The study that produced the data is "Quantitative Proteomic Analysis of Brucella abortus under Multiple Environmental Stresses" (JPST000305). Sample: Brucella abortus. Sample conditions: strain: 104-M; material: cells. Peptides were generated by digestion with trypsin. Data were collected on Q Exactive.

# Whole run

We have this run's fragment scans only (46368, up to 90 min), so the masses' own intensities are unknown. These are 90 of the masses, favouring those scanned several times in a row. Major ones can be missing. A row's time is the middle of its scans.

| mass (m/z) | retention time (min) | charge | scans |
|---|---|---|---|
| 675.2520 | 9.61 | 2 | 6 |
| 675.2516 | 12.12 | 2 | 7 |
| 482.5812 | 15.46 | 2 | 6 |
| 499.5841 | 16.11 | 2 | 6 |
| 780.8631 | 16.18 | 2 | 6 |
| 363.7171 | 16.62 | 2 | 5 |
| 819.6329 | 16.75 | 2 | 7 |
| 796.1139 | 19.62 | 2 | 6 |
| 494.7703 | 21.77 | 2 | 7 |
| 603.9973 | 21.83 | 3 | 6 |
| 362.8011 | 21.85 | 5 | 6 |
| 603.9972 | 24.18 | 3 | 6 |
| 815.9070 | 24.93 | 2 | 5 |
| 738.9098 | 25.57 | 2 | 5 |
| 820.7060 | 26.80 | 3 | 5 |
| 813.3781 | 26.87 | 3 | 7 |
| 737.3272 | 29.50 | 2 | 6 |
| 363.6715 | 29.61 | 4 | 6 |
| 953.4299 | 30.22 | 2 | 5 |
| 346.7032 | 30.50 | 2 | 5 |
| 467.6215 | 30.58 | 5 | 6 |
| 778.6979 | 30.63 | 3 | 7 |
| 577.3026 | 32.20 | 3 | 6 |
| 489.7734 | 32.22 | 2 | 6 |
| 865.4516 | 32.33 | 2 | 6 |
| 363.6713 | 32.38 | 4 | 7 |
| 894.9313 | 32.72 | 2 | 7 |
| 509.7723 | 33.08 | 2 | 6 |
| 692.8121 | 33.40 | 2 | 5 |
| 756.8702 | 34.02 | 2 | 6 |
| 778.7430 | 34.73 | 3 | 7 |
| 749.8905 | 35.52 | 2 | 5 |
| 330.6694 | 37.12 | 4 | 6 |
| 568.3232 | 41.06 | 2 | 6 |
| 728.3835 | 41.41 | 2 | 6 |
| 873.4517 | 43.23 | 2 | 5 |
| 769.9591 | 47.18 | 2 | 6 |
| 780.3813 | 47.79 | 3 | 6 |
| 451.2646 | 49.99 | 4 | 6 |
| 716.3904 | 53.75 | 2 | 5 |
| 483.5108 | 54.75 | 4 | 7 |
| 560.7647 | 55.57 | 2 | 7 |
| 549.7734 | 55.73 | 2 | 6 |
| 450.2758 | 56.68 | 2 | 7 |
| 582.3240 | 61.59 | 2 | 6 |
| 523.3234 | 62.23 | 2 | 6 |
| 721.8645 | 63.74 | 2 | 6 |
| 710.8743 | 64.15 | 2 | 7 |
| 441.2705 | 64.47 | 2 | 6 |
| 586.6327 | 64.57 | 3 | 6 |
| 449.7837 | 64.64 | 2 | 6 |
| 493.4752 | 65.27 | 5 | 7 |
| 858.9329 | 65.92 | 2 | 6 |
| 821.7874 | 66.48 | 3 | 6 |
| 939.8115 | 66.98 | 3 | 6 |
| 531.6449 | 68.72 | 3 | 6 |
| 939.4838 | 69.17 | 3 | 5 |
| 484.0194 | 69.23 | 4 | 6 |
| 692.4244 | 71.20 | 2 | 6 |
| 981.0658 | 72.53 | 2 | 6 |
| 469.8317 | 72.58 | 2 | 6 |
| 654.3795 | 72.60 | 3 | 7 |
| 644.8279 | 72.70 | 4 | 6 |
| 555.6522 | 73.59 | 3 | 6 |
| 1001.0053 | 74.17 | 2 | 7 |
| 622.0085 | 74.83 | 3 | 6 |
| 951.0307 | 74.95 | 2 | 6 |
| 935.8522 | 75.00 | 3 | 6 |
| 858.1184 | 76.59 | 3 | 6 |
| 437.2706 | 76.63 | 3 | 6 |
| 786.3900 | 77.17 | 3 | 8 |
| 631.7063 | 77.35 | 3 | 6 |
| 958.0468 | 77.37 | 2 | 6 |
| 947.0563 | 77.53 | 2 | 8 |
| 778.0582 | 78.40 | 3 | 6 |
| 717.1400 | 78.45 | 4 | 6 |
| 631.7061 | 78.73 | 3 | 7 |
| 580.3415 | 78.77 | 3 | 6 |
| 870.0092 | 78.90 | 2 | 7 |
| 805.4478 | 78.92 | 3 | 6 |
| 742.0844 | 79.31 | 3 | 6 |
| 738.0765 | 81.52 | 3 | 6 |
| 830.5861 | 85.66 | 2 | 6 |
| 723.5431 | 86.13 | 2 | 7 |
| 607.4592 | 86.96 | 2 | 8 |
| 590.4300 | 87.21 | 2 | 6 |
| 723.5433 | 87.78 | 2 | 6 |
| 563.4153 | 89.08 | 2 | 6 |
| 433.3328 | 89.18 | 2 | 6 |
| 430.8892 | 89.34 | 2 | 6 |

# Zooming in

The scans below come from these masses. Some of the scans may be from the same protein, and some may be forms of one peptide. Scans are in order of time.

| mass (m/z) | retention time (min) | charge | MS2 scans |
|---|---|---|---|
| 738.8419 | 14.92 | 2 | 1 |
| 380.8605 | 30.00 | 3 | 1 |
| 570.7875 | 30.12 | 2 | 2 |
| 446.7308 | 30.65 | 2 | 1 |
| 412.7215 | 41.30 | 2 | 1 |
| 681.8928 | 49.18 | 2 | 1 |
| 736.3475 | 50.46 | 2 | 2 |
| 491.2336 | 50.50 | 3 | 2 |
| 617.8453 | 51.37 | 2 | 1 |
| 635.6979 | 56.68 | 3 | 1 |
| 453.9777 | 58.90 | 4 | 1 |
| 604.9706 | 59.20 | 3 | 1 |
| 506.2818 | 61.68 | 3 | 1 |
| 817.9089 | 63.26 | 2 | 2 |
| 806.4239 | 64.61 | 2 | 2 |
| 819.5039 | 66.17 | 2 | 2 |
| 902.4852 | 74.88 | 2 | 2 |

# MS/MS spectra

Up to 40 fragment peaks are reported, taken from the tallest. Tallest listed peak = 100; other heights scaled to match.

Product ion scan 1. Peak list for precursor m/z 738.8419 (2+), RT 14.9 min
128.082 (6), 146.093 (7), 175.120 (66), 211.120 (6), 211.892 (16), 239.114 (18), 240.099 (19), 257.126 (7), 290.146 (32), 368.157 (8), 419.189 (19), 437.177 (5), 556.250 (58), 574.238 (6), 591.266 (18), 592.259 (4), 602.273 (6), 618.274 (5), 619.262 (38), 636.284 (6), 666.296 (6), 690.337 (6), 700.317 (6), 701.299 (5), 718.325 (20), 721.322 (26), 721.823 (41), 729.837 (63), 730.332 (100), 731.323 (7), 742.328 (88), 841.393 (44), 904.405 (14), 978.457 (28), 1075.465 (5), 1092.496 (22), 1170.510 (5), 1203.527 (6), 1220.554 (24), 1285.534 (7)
Leading candidate: QQQNHVWHEDR - 99%
Source protein: D-isomer specific 2-hydroxyacid dehydrogenase family protein (BruAb1_0005, Q57G06)
Fragment annotation:
175.12,y1
239.11,b2-H2O
240.10,b2-NH3
257.13,b2
290.15,y2
368.16,b3-NH3
419.19,y3
556.25,y4
602.27,y9-NH3(2+)
618.27,b5-H2O
619.26,b5-NH3
636.28,b5
666.30,y10-NH3(2+)
718.33,b6-NH3
729.84,prec-H2O(2+)
730.33,prec-NH3(2+)
742.33,y5
841.39,y6
904.41,b7-NH3
978.46,y7
1075.47,y8-NH3
1092.50,y8
1170.51,b9-NH3
1203.53,y9-NH3
1220.55,y9
1285.53,b10-NH3

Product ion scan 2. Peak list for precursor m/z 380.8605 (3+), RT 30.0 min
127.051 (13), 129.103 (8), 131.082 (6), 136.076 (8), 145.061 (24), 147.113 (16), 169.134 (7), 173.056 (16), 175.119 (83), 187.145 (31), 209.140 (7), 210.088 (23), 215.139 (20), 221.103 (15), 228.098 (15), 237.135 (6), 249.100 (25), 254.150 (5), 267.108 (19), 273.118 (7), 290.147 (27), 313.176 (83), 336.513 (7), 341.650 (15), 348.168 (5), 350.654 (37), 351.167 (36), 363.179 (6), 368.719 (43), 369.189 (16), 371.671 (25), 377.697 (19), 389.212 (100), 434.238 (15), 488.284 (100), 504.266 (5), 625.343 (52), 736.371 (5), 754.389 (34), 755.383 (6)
Leading candidate: DGTLEHVVDR - 99%
Source protein: D-isomer specific 2-hydroxyacid dehydrogenase family protein (BruAb1_0005, Q57G06)
Fragment annotation:
145.06,a2
173.06,b2
175.12,y1
187.15,internal TL-CO
209.14,internal HV-CO
215.14,internal TL
237.14,internal HV
249.10,internal EH-H2O
267.11,internal EH
273.12,y2-NH3
290.15,y2
313.18,y5(2+)
377.70,y6(2+)
389.21,y3
434.24,y7(2+)
488.28,y4
504.27,y9-H2O(2+)
625.34,y5
736.37,y6-H2O
754.39,y6

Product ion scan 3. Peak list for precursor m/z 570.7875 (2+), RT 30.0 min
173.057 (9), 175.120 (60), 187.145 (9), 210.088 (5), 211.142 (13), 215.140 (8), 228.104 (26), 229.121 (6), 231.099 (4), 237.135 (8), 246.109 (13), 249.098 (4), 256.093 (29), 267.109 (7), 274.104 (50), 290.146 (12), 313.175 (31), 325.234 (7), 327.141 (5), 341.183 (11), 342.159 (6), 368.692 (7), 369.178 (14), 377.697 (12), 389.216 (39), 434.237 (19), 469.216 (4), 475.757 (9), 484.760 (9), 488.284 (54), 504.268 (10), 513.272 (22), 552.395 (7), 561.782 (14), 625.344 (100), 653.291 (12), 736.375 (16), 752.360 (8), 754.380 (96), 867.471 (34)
Same neutral mass as scan 2, in a different charge state and at about the same time. The peaks in common include that scan's y2, y3, y4, y5, y5(2+), y6, y6(2+) and y7(2+).
Leading candidate: DGTLEHVVDR - 99%
Source protein: D-isomer specific 2-hydroxyacid dehydrogenase family protein (BruAb1_0005, Q57G06)
Fragment annotation:
173.06,b2
175.12,y1
187.15,internal TL-CO
215.14,internal TL
237.14,internal HV
246.11,a3
249.10,internal EH-H2O
256.09,b3-H2O
267.11,internal EH
274.10,b3
290.15,y2
313.18,y5(2+)
368.69,y6-H2O(2+)
369.18,b4-H2O
377.70,y6(2+)
389.22,y3
434.24,y7(2+)
475.76,y8-H2O(2+)
484.76,y8(2+)
488.28,y4
504.27,y9-H2O(2+)
513.27,y9(2+)
561.78,prec-H2O(2+)
625.34,y5
653.29,b6
736.38,y6-H2O
752.36,b7
754.38,y6
867.47,y7

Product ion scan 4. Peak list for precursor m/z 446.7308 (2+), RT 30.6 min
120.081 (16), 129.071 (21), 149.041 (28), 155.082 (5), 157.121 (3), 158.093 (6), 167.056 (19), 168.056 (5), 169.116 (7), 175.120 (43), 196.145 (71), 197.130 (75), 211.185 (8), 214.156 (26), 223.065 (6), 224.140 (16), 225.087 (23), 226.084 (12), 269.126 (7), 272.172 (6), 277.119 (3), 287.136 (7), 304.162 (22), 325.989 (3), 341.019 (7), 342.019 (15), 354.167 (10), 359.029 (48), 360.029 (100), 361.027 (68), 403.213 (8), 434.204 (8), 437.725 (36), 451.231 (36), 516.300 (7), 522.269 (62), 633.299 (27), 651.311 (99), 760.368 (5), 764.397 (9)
Leading candidate: QIEAFER - 99%
Source protein: D-isomer specific 2-hydroxyacid dehydrogenase family protein (BruAb1_0005, Q57G06)
Fragment annotation:
120.08,Imm-F
158.09,y1-NH3
175.12,y1
214.16,a2
224.14,b2-H2O
277.12,internal FE
287.14,y2-NH3
304.16,y2
354.17,b3-NH3
434.20,y3-NH3
437.73,prec-H2O(2+)
451.23,y3
522.27,y4
633.30,y5-H2O
651.31,y5
764.40,y6

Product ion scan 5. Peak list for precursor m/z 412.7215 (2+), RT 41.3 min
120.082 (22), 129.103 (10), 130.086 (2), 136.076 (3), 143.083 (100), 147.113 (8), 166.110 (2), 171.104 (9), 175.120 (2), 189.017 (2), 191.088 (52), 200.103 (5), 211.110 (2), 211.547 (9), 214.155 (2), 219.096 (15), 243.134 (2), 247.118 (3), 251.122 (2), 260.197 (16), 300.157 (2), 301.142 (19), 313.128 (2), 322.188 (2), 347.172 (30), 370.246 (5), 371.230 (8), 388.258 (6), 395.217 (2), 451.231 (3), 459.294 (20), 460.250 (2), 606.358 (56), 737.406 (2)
Leading candidate: SMFAQLK - 99%
Source protein: D-isomer specific 2-hydroxyacid dehydrogenase family protein (BruAb1_0005, Q57G06)
Fragment annotation:
120.08,Imm-F
129.10,y1-H2O
130.09,y1-NH3
147.11,y1
191.09,a2
200.10,internal AQ
260.20,y2
347.17,internal FAQ
370.25,y3-H2O
371.23,y3-NH3
388.26,y3
459.29,y4
606.36,y5
737.41,y6

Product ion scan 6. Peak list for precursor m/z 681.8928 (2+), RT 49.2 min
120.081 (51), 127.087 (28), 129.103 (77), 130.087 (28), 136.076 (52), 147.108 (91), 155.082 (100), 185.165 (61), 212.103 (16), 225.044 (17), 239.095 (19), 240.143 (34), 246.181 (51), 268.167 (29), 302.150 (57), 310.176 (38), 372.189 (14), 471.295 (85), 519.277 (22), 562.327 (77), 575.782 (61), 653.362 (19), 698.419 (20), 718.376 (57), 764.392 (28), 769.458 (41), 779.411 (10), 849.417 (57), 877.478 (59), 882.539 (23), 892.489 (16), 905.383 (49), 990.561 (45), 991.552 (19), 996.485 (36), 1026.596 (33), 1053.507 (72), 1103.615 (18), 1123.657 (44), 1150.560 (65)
Leading candidate: (pyro)-QKPGSLANLPNLK - 99%
Source protein: D-isomer specific 2-hydroxyacid dehydrogenase family protein (BruAb1_0005, Q57G06)
Fragment annotation:
129.10,y1-H2O
130.09,y1-NH3
471.30,y4
562.33,y11(2+)
698.42,y6
769.46,y7
779.41,b8
882.54,y8
892.49,b9
1026.60,y10
1123.66,y11
Another precursor seems to contribute: VIPGFMAQTGDVK [z=2] - y2 246.18, y5 519.28, y7 718.38, y8 849.42, y9 996.49, y10 1053.51, y11 1150.56

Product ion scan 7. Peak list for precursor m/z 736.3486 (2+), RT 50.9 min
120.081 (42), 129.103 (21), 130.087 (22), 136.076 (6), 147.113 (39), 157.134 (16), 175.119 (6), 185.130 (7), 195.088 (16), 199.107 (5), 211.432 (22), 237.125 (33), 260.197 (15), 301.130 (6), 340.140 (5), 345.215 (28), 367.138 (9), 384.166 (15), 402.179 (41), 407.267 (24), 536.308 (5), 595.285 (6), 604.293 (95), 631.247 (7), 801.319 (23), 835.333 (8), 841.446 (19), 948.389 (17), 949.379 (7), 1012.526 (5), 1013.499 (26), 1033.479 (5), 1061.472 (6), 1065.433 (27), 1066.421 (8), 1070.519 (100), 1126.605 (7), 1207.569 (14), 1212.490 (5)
Leading candidate: TYHGGDGFTEFLK - 99%
Source protein: D-isomer specific 2-hydroxyacid dehydrogenase family protein (BruAb1_0005, Q57G06)
Fragment annotation:
120.08,Imm-F
129.10,y1-H2O
130.09,y1-NH3
136.08,Imm-Y
147.11,y1
195.09,internal HG
237.13,a2
260.20,y2
301.13,internal YH
367.14,internal HGGD
384.17,b3-H2O
402.18,b3
407.27,y3
536.31,y4
595.29,y11-H2O(2+)
604.29,y11(2+)
631.25,b6
835.33,b8
841.45,y7
1013.50,y9
1065.43,b10
1070.52,y10
1207.57,y11
1212.49,b11

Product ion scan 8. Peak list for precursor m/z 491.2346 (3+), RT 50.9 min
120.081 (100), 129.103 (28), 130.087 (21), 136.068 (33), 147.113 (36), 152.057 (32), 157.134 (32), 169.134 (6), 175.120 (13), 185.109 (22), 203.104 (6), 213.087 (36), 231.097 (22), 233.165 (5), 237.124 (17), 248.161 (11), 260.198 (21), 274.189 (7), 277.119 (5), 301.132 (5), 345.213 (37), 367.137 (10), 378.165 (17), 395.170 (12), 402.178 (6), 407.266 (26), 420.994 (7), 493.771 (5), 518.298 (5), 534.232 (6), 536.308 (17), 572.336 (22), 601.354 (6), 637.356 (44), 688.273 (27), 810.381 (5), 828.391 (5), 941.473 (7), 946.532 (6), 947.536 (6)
The same neutral mass as scan 7, at another charge and at about the same time. The peaks in common include scan 7's b3, y1, y2, y3 and y4.
Leading candidate: TYHGGDGFTEFLK - 99%
Source protein: D-isomer specific 2-hydroxyacid dehydrogenase family protein (BruAb1_0005, Q57G06)
Fragment annotation:
120.08,Imm-F
129.10,y1-H2O
130.09,y1-NH3
147.11,y1
203.10,internal TE-CO
213.09,internal TE-H2O
231.10,internal TE
237.12,a2
260.20,y2
277.12,internal EF
301.13,internal YH
367.14,internal HGGD
378.17,internal FTE
402.18,b3
407.27,y3
518.30,y4-H2O
536.31,y4
637.36,y5
688.27,b7

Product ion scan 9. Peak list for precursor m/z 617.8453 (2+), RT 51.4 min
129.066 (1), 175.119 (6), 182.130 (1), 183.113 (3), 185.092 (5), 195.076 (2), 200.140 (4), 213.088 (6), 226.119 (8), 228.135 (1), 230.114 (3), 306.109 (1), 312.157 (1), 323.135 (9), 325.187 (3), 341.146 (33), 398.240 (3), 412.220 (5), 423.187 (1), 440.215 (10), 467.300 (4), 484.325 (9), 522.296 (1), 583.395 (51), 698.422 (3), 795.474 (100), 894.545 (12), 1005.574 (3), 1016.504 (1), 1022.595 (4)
Leading candidate: DPQVPDVPLVR - 99%
Source protein: D-isomer specific 2-hydroxyacid dehydrogenase family protein (BruAb1_0005, Q57G06)
Fragment annotation:
175.12,y1
185.09,a2
195.08,b2-H2O
200.14,internal QV-CO
213.09,b2
226.12,internal PQ
228.14,internal QV
312.16,internal VPD
323.14,b3-H2O
325.19,internal PQV
341.15,b3
398.24,y7(2+)
412.22,a4
423.19,b4-NH3
440.22,b4
467.30,y4-NH3
484.33,y4
522.30,internal PDVPL
583.40,y5
698.42,y6
795.47,y7
894.55,y8
1005.57,y9-NH3
1022.60,y9

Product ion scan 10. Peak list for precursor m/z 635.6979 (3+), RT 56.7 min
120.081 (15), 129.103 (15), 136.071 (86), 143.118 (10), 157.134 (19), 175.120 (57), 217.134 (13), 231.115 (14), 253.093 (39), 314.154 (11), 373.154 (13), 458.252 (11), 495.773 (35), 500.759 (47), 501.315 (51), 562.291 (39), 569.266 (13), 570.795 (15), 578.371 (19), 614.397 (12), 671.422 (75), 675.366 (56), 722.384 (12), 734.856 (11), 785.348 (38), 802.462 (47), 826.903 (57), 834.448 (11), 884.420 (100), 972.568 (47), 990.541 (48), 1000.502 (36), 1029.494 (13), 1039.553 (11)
Leading candidate: KPAAHEVTVGIMGLGVLGR - 90%
Source protein: D-isomer specific 2-hydroxyacid dehydrogenase family protein (BruAb1_0005, Q57G06)
Fragment annotation:
175.12,y1
458.25,b9-H2O(2+)
495.77,b10(2+)
501.32,y5
614.40,y6
671.42,y7
802.46,y8
834.45,b8
972.57,y10
990.54,b10

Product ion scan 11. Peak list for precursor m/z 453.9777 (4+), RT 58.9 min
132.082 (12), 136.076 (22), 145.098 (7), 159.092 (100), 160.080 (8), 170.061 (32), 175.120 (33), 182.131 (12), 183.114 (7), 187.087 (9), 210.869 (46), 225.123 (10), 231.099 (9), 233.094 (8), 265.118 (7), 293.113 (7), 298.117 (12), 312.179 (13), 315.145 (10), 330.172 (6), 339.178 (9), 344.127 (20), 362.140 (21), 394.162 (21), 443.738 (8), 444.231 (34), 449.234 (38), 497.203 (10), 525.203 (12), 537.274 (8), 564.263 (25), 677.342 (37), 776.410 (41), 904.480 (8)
Leading candidate: MTEYVVWQVLDHHR - 99%
Source protein: D-isomer specific 2-hydroxyacid dehydrogenase family protein (BruAb1_0005, Q57G06)
Fragment annotation:
136.08,Imm-Y
159.09,Imm-W
175.12,y1
225.12,y3(2+)
231.10,internal TE
233.09,b2
265.12,internal EY-CO
293.11,internal EY
312.18,y2
315.15,internal WQ
330.17,y5-H2O(2+)
339.18,y5(2+)
344.13,b3-H2O
362.14,b3
394.16,internal TEY
443.74,y7-H2O(2+)
444.23,y7-NH3(2+)
449.23,y3
525.20,b4
537.27,y8-NH3(2+)
564.26,y4
677.34,y5
776.41,y6
904.48,y7

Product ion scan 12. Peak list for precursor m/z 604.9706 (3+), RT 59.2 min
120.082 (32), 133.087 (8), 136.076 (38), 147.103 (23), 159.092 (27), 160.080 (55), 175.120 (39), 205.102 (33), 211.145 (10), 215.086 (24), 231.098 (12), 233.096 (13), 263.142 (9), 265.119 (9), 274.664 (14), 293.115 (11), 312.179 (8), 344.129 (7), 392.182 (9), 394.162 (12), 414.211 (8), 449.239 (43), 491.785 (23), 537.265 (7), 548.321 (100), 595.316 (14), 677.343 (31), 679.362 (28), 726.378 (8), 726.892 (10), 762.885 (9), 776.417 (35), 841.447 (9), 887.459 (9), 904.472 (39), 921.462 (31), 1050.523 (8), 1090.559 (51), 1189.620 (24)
Same neutral mass as scan 11, in a different charge state and at about the same time. The peaks in common include that scan's b2, y1, y2, y3, y5, y6 and y7.
Leading candidate: MTEYVVWQVLDHHR - 99%
Source protein: D-isomer specific 2-hydroxyacid dehydrogenase family protein (BruAb1_0005, Q57G06)
Fragment annotation:
136.08,Imm-Y
159.09,Imm-W
175.12,y1
205.10,a2
215.09,b2-H2O
231.10,internal TE
233.10,b2
263.14,internal YV
265.12,internal EY-CO
293.12,internal EY
312.18,y2
344.13,b3-H2O
392.18,internal EYV
394.16,internal TEY
449.24,y3
537.27,y8-NH3(2+)
595.32,y9(2+)
677.34,y5
726.38,y11(2+)
776.42,y6
887.46,y7-NH3
904.47,y7
1090.56,y8
1189.62,y9

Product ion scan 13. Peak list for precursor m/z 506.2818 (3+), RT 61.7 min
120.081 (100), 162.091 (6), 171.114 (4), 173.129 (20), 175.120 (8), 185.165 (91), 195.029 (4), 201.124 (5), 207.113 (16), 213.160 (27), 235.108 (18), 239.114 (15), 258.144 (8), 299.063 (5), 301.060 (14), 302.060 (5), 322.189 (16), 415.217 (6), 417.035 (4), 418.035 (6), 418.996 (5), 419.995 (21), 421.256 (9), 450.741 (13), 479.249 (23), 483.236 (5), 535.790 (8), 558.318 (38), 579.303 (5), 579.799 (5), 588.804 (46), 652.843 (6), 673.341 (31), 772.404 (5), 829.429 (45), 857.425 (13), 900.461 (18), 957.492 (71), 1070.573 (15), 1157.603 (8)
Leading candidate: VIFSLGAGVDHVFR - 99%
Source protein: D-isomer specific 2-hydroxyacid dehydrogenase family protein (BruAb1_0005, Q57G06)
Fragment annotation:
120.08,Imm-F
171.11,internal LG
173.13,internal SL-CO
175.12,y1
185.17,a2
201.12,internal SL
207.11,internal FS-CO
213.16,b2
235.11,internal FS
258.14,internal SLG
322.19,y2
415.22,y7(2+)
421.26,y3
450.74,y8(2+)
479.25,y9(2+)
535.79,y10(2+)
558.32,y4
579.30,y11(2+)
652.84,y12(2+)
673.34,y5
772.40,y6
829.43,y7
900.46,y8
957.49,y9
1070.57,y10
1157.60,y11

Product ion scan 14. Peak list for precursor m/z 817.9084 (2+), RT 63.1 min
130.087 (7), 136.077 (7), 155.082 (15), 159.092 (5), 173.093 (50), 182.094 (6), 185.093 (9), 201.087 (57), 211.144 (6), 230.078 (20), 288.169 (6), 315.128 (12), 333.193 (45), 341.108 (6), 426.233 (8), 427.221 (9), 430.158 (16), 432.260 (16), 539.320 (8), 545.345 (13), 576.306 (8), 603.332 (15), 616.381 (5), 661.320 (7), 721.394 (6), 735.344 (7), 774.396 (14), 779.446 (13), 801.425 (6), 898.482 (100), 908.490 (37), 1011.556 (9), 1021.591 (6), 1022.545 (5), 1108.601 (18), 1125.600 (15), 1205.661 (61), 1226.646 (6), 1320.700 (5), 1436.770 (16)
Leading candidate: AENDPSIEYALVWK - 99%
Source protein: D-isomer specific 2-hydroxyacid dehydrogenase family protein (BruAb1_0005, Q57G06)
Fragment annotation:
130.09,y1-NH3
136.08,Imm-Y
159.09,Imm-W
173.09,a2
185.09,internal PS
201.09,b2
230.08,internal ND
315.13,b3
333.19,y2
427.22,internal PSIE
430.16,b4
432.26,y3
545.35,y4
603.33,y10(2+)
616.38,y5
661.32,internal PSIEYA
779.45,y6
908.49,y7
1108.60,y9
1205.66,y10
1320.70,y11

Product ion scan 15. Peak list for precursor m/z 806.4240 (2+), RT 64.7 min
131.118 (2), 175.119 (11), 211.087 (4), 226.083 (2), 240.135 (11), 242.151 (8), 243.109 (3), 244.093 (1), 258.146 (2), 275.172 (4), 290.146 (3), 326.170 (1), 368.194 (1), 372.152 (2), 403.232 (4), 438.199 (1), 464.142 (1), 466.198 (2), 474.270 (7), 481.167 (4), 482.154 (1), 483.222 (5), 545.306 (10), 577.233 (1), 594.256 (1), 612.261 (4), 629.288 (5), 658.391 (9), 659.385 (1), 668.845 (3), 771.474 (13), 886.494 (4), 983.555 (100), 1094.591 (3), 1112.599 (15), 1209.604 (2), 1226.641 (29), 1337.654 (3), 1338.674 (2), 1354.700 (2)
Leading candidate: GSLQNEPDILAALDR - 99%
Source protein: D-isomer specific 2-hydroxyacid dehydrogenase family protein (BruAb1_0005, Q57G06)
Fragment annotation:
175.12,y1
226.08,internal NE-H2O
240.14,b3-H2O
242.15,internal LQ
243.11,internal QN
244.09,internal NE
258.15,b3
290.15,y2
326.17,internal PDI
368.19,b4-H2O
372.15,internal QNE
403.23,y3
474.27,y4
483.22,b5-NH3
545.31,y5
612.26,b6-NH3
629.29,b6
658.39,y6
668.85,y12-H2O(2+)
771.47,y7
886.49,y8
983.56,y9
1094.59,y10-H2O
1112.60,y10
1209.60,b12
1226.64,y11
1354.70,y12

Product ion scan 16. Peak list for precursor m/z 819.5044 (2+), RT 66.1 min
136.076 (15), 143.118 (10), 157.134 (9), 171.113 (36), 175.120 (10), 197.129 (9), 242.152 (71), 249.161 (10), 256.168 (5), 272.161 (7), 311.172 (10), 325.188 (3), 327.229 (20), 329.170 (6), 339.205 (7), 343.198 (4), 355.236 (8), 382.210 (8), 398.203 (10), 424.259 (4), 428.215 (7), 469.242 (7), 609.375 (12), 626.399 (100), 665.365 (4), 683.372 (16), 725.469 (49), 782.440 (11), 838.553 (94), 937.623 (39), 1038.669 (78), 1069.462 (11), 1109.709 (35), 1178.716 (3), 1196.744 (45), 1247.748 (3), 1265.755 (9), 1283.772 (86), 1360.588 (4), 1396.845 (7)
Leading candidate: VAAISSATVLVPQIIR - 99%
Source protein: D-isomer specific 2-hydroxyacid dehydrogenase family protein (BruAb1_0005, Q57G06)
Fragment annotation:
143.12,a2
171.11,b2
175.12,y1
197.13,internal VP
242.15,b3
256.17,internal AAI
272.16,internal AIS
325.19,internal VPQ
339.21,internal PQI
343.20,internal AAIS
355.24,b4
424.26,b5-H2O
609.38,y5-NH3
626.40,y5
683.37,b8-H2O
725.47,y6
782.44,b9-H2O
838.55,y7
937.62,y8
1038.67,y9
1109.71,y10
1178.72,y11-H2O
1196.74,y11
1265.76,y12-H2O
1283.77,y12
1396.85,y13

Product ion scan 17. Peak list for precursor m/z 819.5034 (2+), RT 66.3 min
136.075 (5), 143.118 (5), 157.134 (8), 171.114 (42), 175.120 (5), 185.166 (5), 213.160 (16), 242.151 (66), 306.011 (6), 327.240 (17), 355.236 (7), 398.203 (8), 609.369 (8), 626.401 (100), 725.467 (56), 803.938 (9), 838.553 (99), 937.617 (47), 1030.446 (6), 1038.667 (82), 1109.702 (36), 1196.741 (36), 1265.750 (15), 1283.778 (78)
The same precursor as scan 16 and at about the same time. The peaks in common include scan 16's y5, y6, y7, y8, y9, y10, y11 and y12.
Leading candidate: VAAISSATVLVPQIIR - 99%
Source protein: D-isomer specific 2-hydroxyacid dehydrogenase family protein (BruAb1_0005, Q57G06)
Fragment annotation:
143.12,a2
171.11,b2
175.12,y1
185.17,internal VL-CO
213.16,internal VL
242.15,b3
327.24,a4
355.24,b4
609.37,y5-NH3
626.40,y5
725.47,y6
838.55,y7
937.62,y8
1038.67,y9
1109.70,y10
1196.74,y11
1265.75,y12-H2O
1283.78,y12

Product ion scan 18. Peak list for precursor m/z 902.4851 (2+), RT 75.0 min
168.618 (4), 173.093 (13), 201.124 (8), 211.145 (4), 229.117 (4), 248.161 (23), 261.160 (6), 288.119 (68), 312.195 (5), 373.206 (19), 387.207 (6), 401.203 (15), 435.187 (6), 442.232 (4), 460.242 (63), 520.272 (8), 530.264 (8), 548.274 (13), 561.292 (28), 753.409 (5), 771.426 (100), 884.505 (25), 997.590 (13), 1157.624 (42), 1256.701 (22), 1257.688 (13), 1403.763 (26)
Leading candidate: TADIFVC(cam)LLPLTPDTK - 99%
Source protein: D-isomer specific 2-hydroxyacid dehydrogenase family protein (BruAb1_0005, Q57G06)
Fragment annotation:
173.09,b2
201.12,internal DI-CO
211.15,internal LP
229.12,internal DI
248.16,y2
261.16,internal IF
288.12,b3
312.20,internal PLT
373.21,a4
387.21,internal C(cam)LL
401.20,b4
442.23,y4-H2O
460.24,y4
530.26,b5-H2O
548.27,b5
561.29,y5
753.41,y7-H2O
771.43,y7
884.51,y8
997.59,y9
1157.62,y10
1256.70,y11
1403.76,y12

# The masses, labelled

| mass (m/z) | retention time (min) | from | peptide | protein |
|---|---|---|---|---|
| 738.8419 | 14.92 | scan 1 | QQQNHVWHEDR | D-isomer specific 2-hydroxyacid dehydrogenase family protein (Q57G06) |
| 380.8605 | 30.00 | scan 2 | DGTLEHVVDR | D-isomer specific 2-hydroxyacid dehydrogenase family protein (Q57G06) |
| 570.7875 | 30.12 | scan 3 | DGTLEHVVDR | D-isomer specific 2-hydroxyacid dehydrogenase family protein (Q57G06) |
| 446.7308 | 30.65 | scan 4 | QIEAFER | D-isomer specific 2-hydroxyacid dehydrogenase family protein (Q57G06) |
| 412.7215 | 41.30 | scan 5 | SMFAQLK | D-isomer specific 2-hydroxyacid dehydrogenase family protein (Q57G06) |
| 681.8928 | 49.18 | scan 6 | (pyro)-QKPGSLANLPNLK | D-isomer specific 2-hydroxyacid dehydrogenase family protein (Q57G06) |
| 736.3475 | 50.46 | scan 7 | TYHGGDGFTEFLK | D-isomer specific 2-hydroxyacid dehydrogenase family protein (Q57G06) |
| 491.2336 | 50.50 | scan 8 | TYHGGDGFTEFLK | D-isomer specific 2-hydroxyacid dehydrogenase family protein (Q57G06) |
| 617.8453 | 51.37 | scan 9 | DPQVPDVPLVR | D-isomer specific 2-hydroxyacid dehydrogenase family protein (Q57G06) |
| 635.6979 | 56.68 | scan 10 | KPAAHEVTVGIMGLGVLGR | D-isomer specific 2-hydroxyacid dehydrogenase family protein (Q57G06) |
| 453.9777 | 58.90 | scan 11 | MTEYVVWQVLDHHR | D-isomer specific 2-hydroxyacid dehydrogenase family protein (Q57G06) |
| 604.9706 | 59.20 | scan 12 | MTEYVVWQVLDHHR | D-isomer specific 2-hydroxyacid dehydrogenase family protein (Q57G06) |
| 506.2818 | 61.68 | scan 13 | VIFSLGAGVDHVFR | D-isomer specific 2-hydroxyacid dehydrogenase family protein (Q57G06) |
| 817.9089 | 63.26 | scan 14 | AENDPSIEYALVWK | D-isomer specific 2-hydroxyacid dehydrogenase family protein (Q57G06) |
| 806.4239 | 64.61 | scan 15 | GSLQNEPDILAALDR | D-isomer specific 2-hydroxyacid dehydrogenase family protein (Q57G06) |
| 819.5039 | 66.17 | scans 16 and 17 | VAAISSATVLVPQIIR | D-isomer specific 2-hydroxyacid dehydrogenase family protein (Q57G06) |
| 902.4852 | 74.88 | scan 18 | TADIFVC(cam)LLPLTPDTK | D-isomer specific 2-hydroxyacid dehydrogenase family protein (Q57G06) |

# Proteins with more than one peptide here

- Scans 1, 2, 3, 4, 5, 6, 7, 8, 9, 10, 11, 12, 13, 14, 15, 16, 17 and 18: 14 peptides of D-isomer specific 2-hydroxyacid dehydrogenase family protein (BruAb1_0005, Q57G06). These scans cover residues 38-89, 99-112, 120-130, 132-150, 178-206, 212-218, 234-248 and 282-314 of its 318 residues.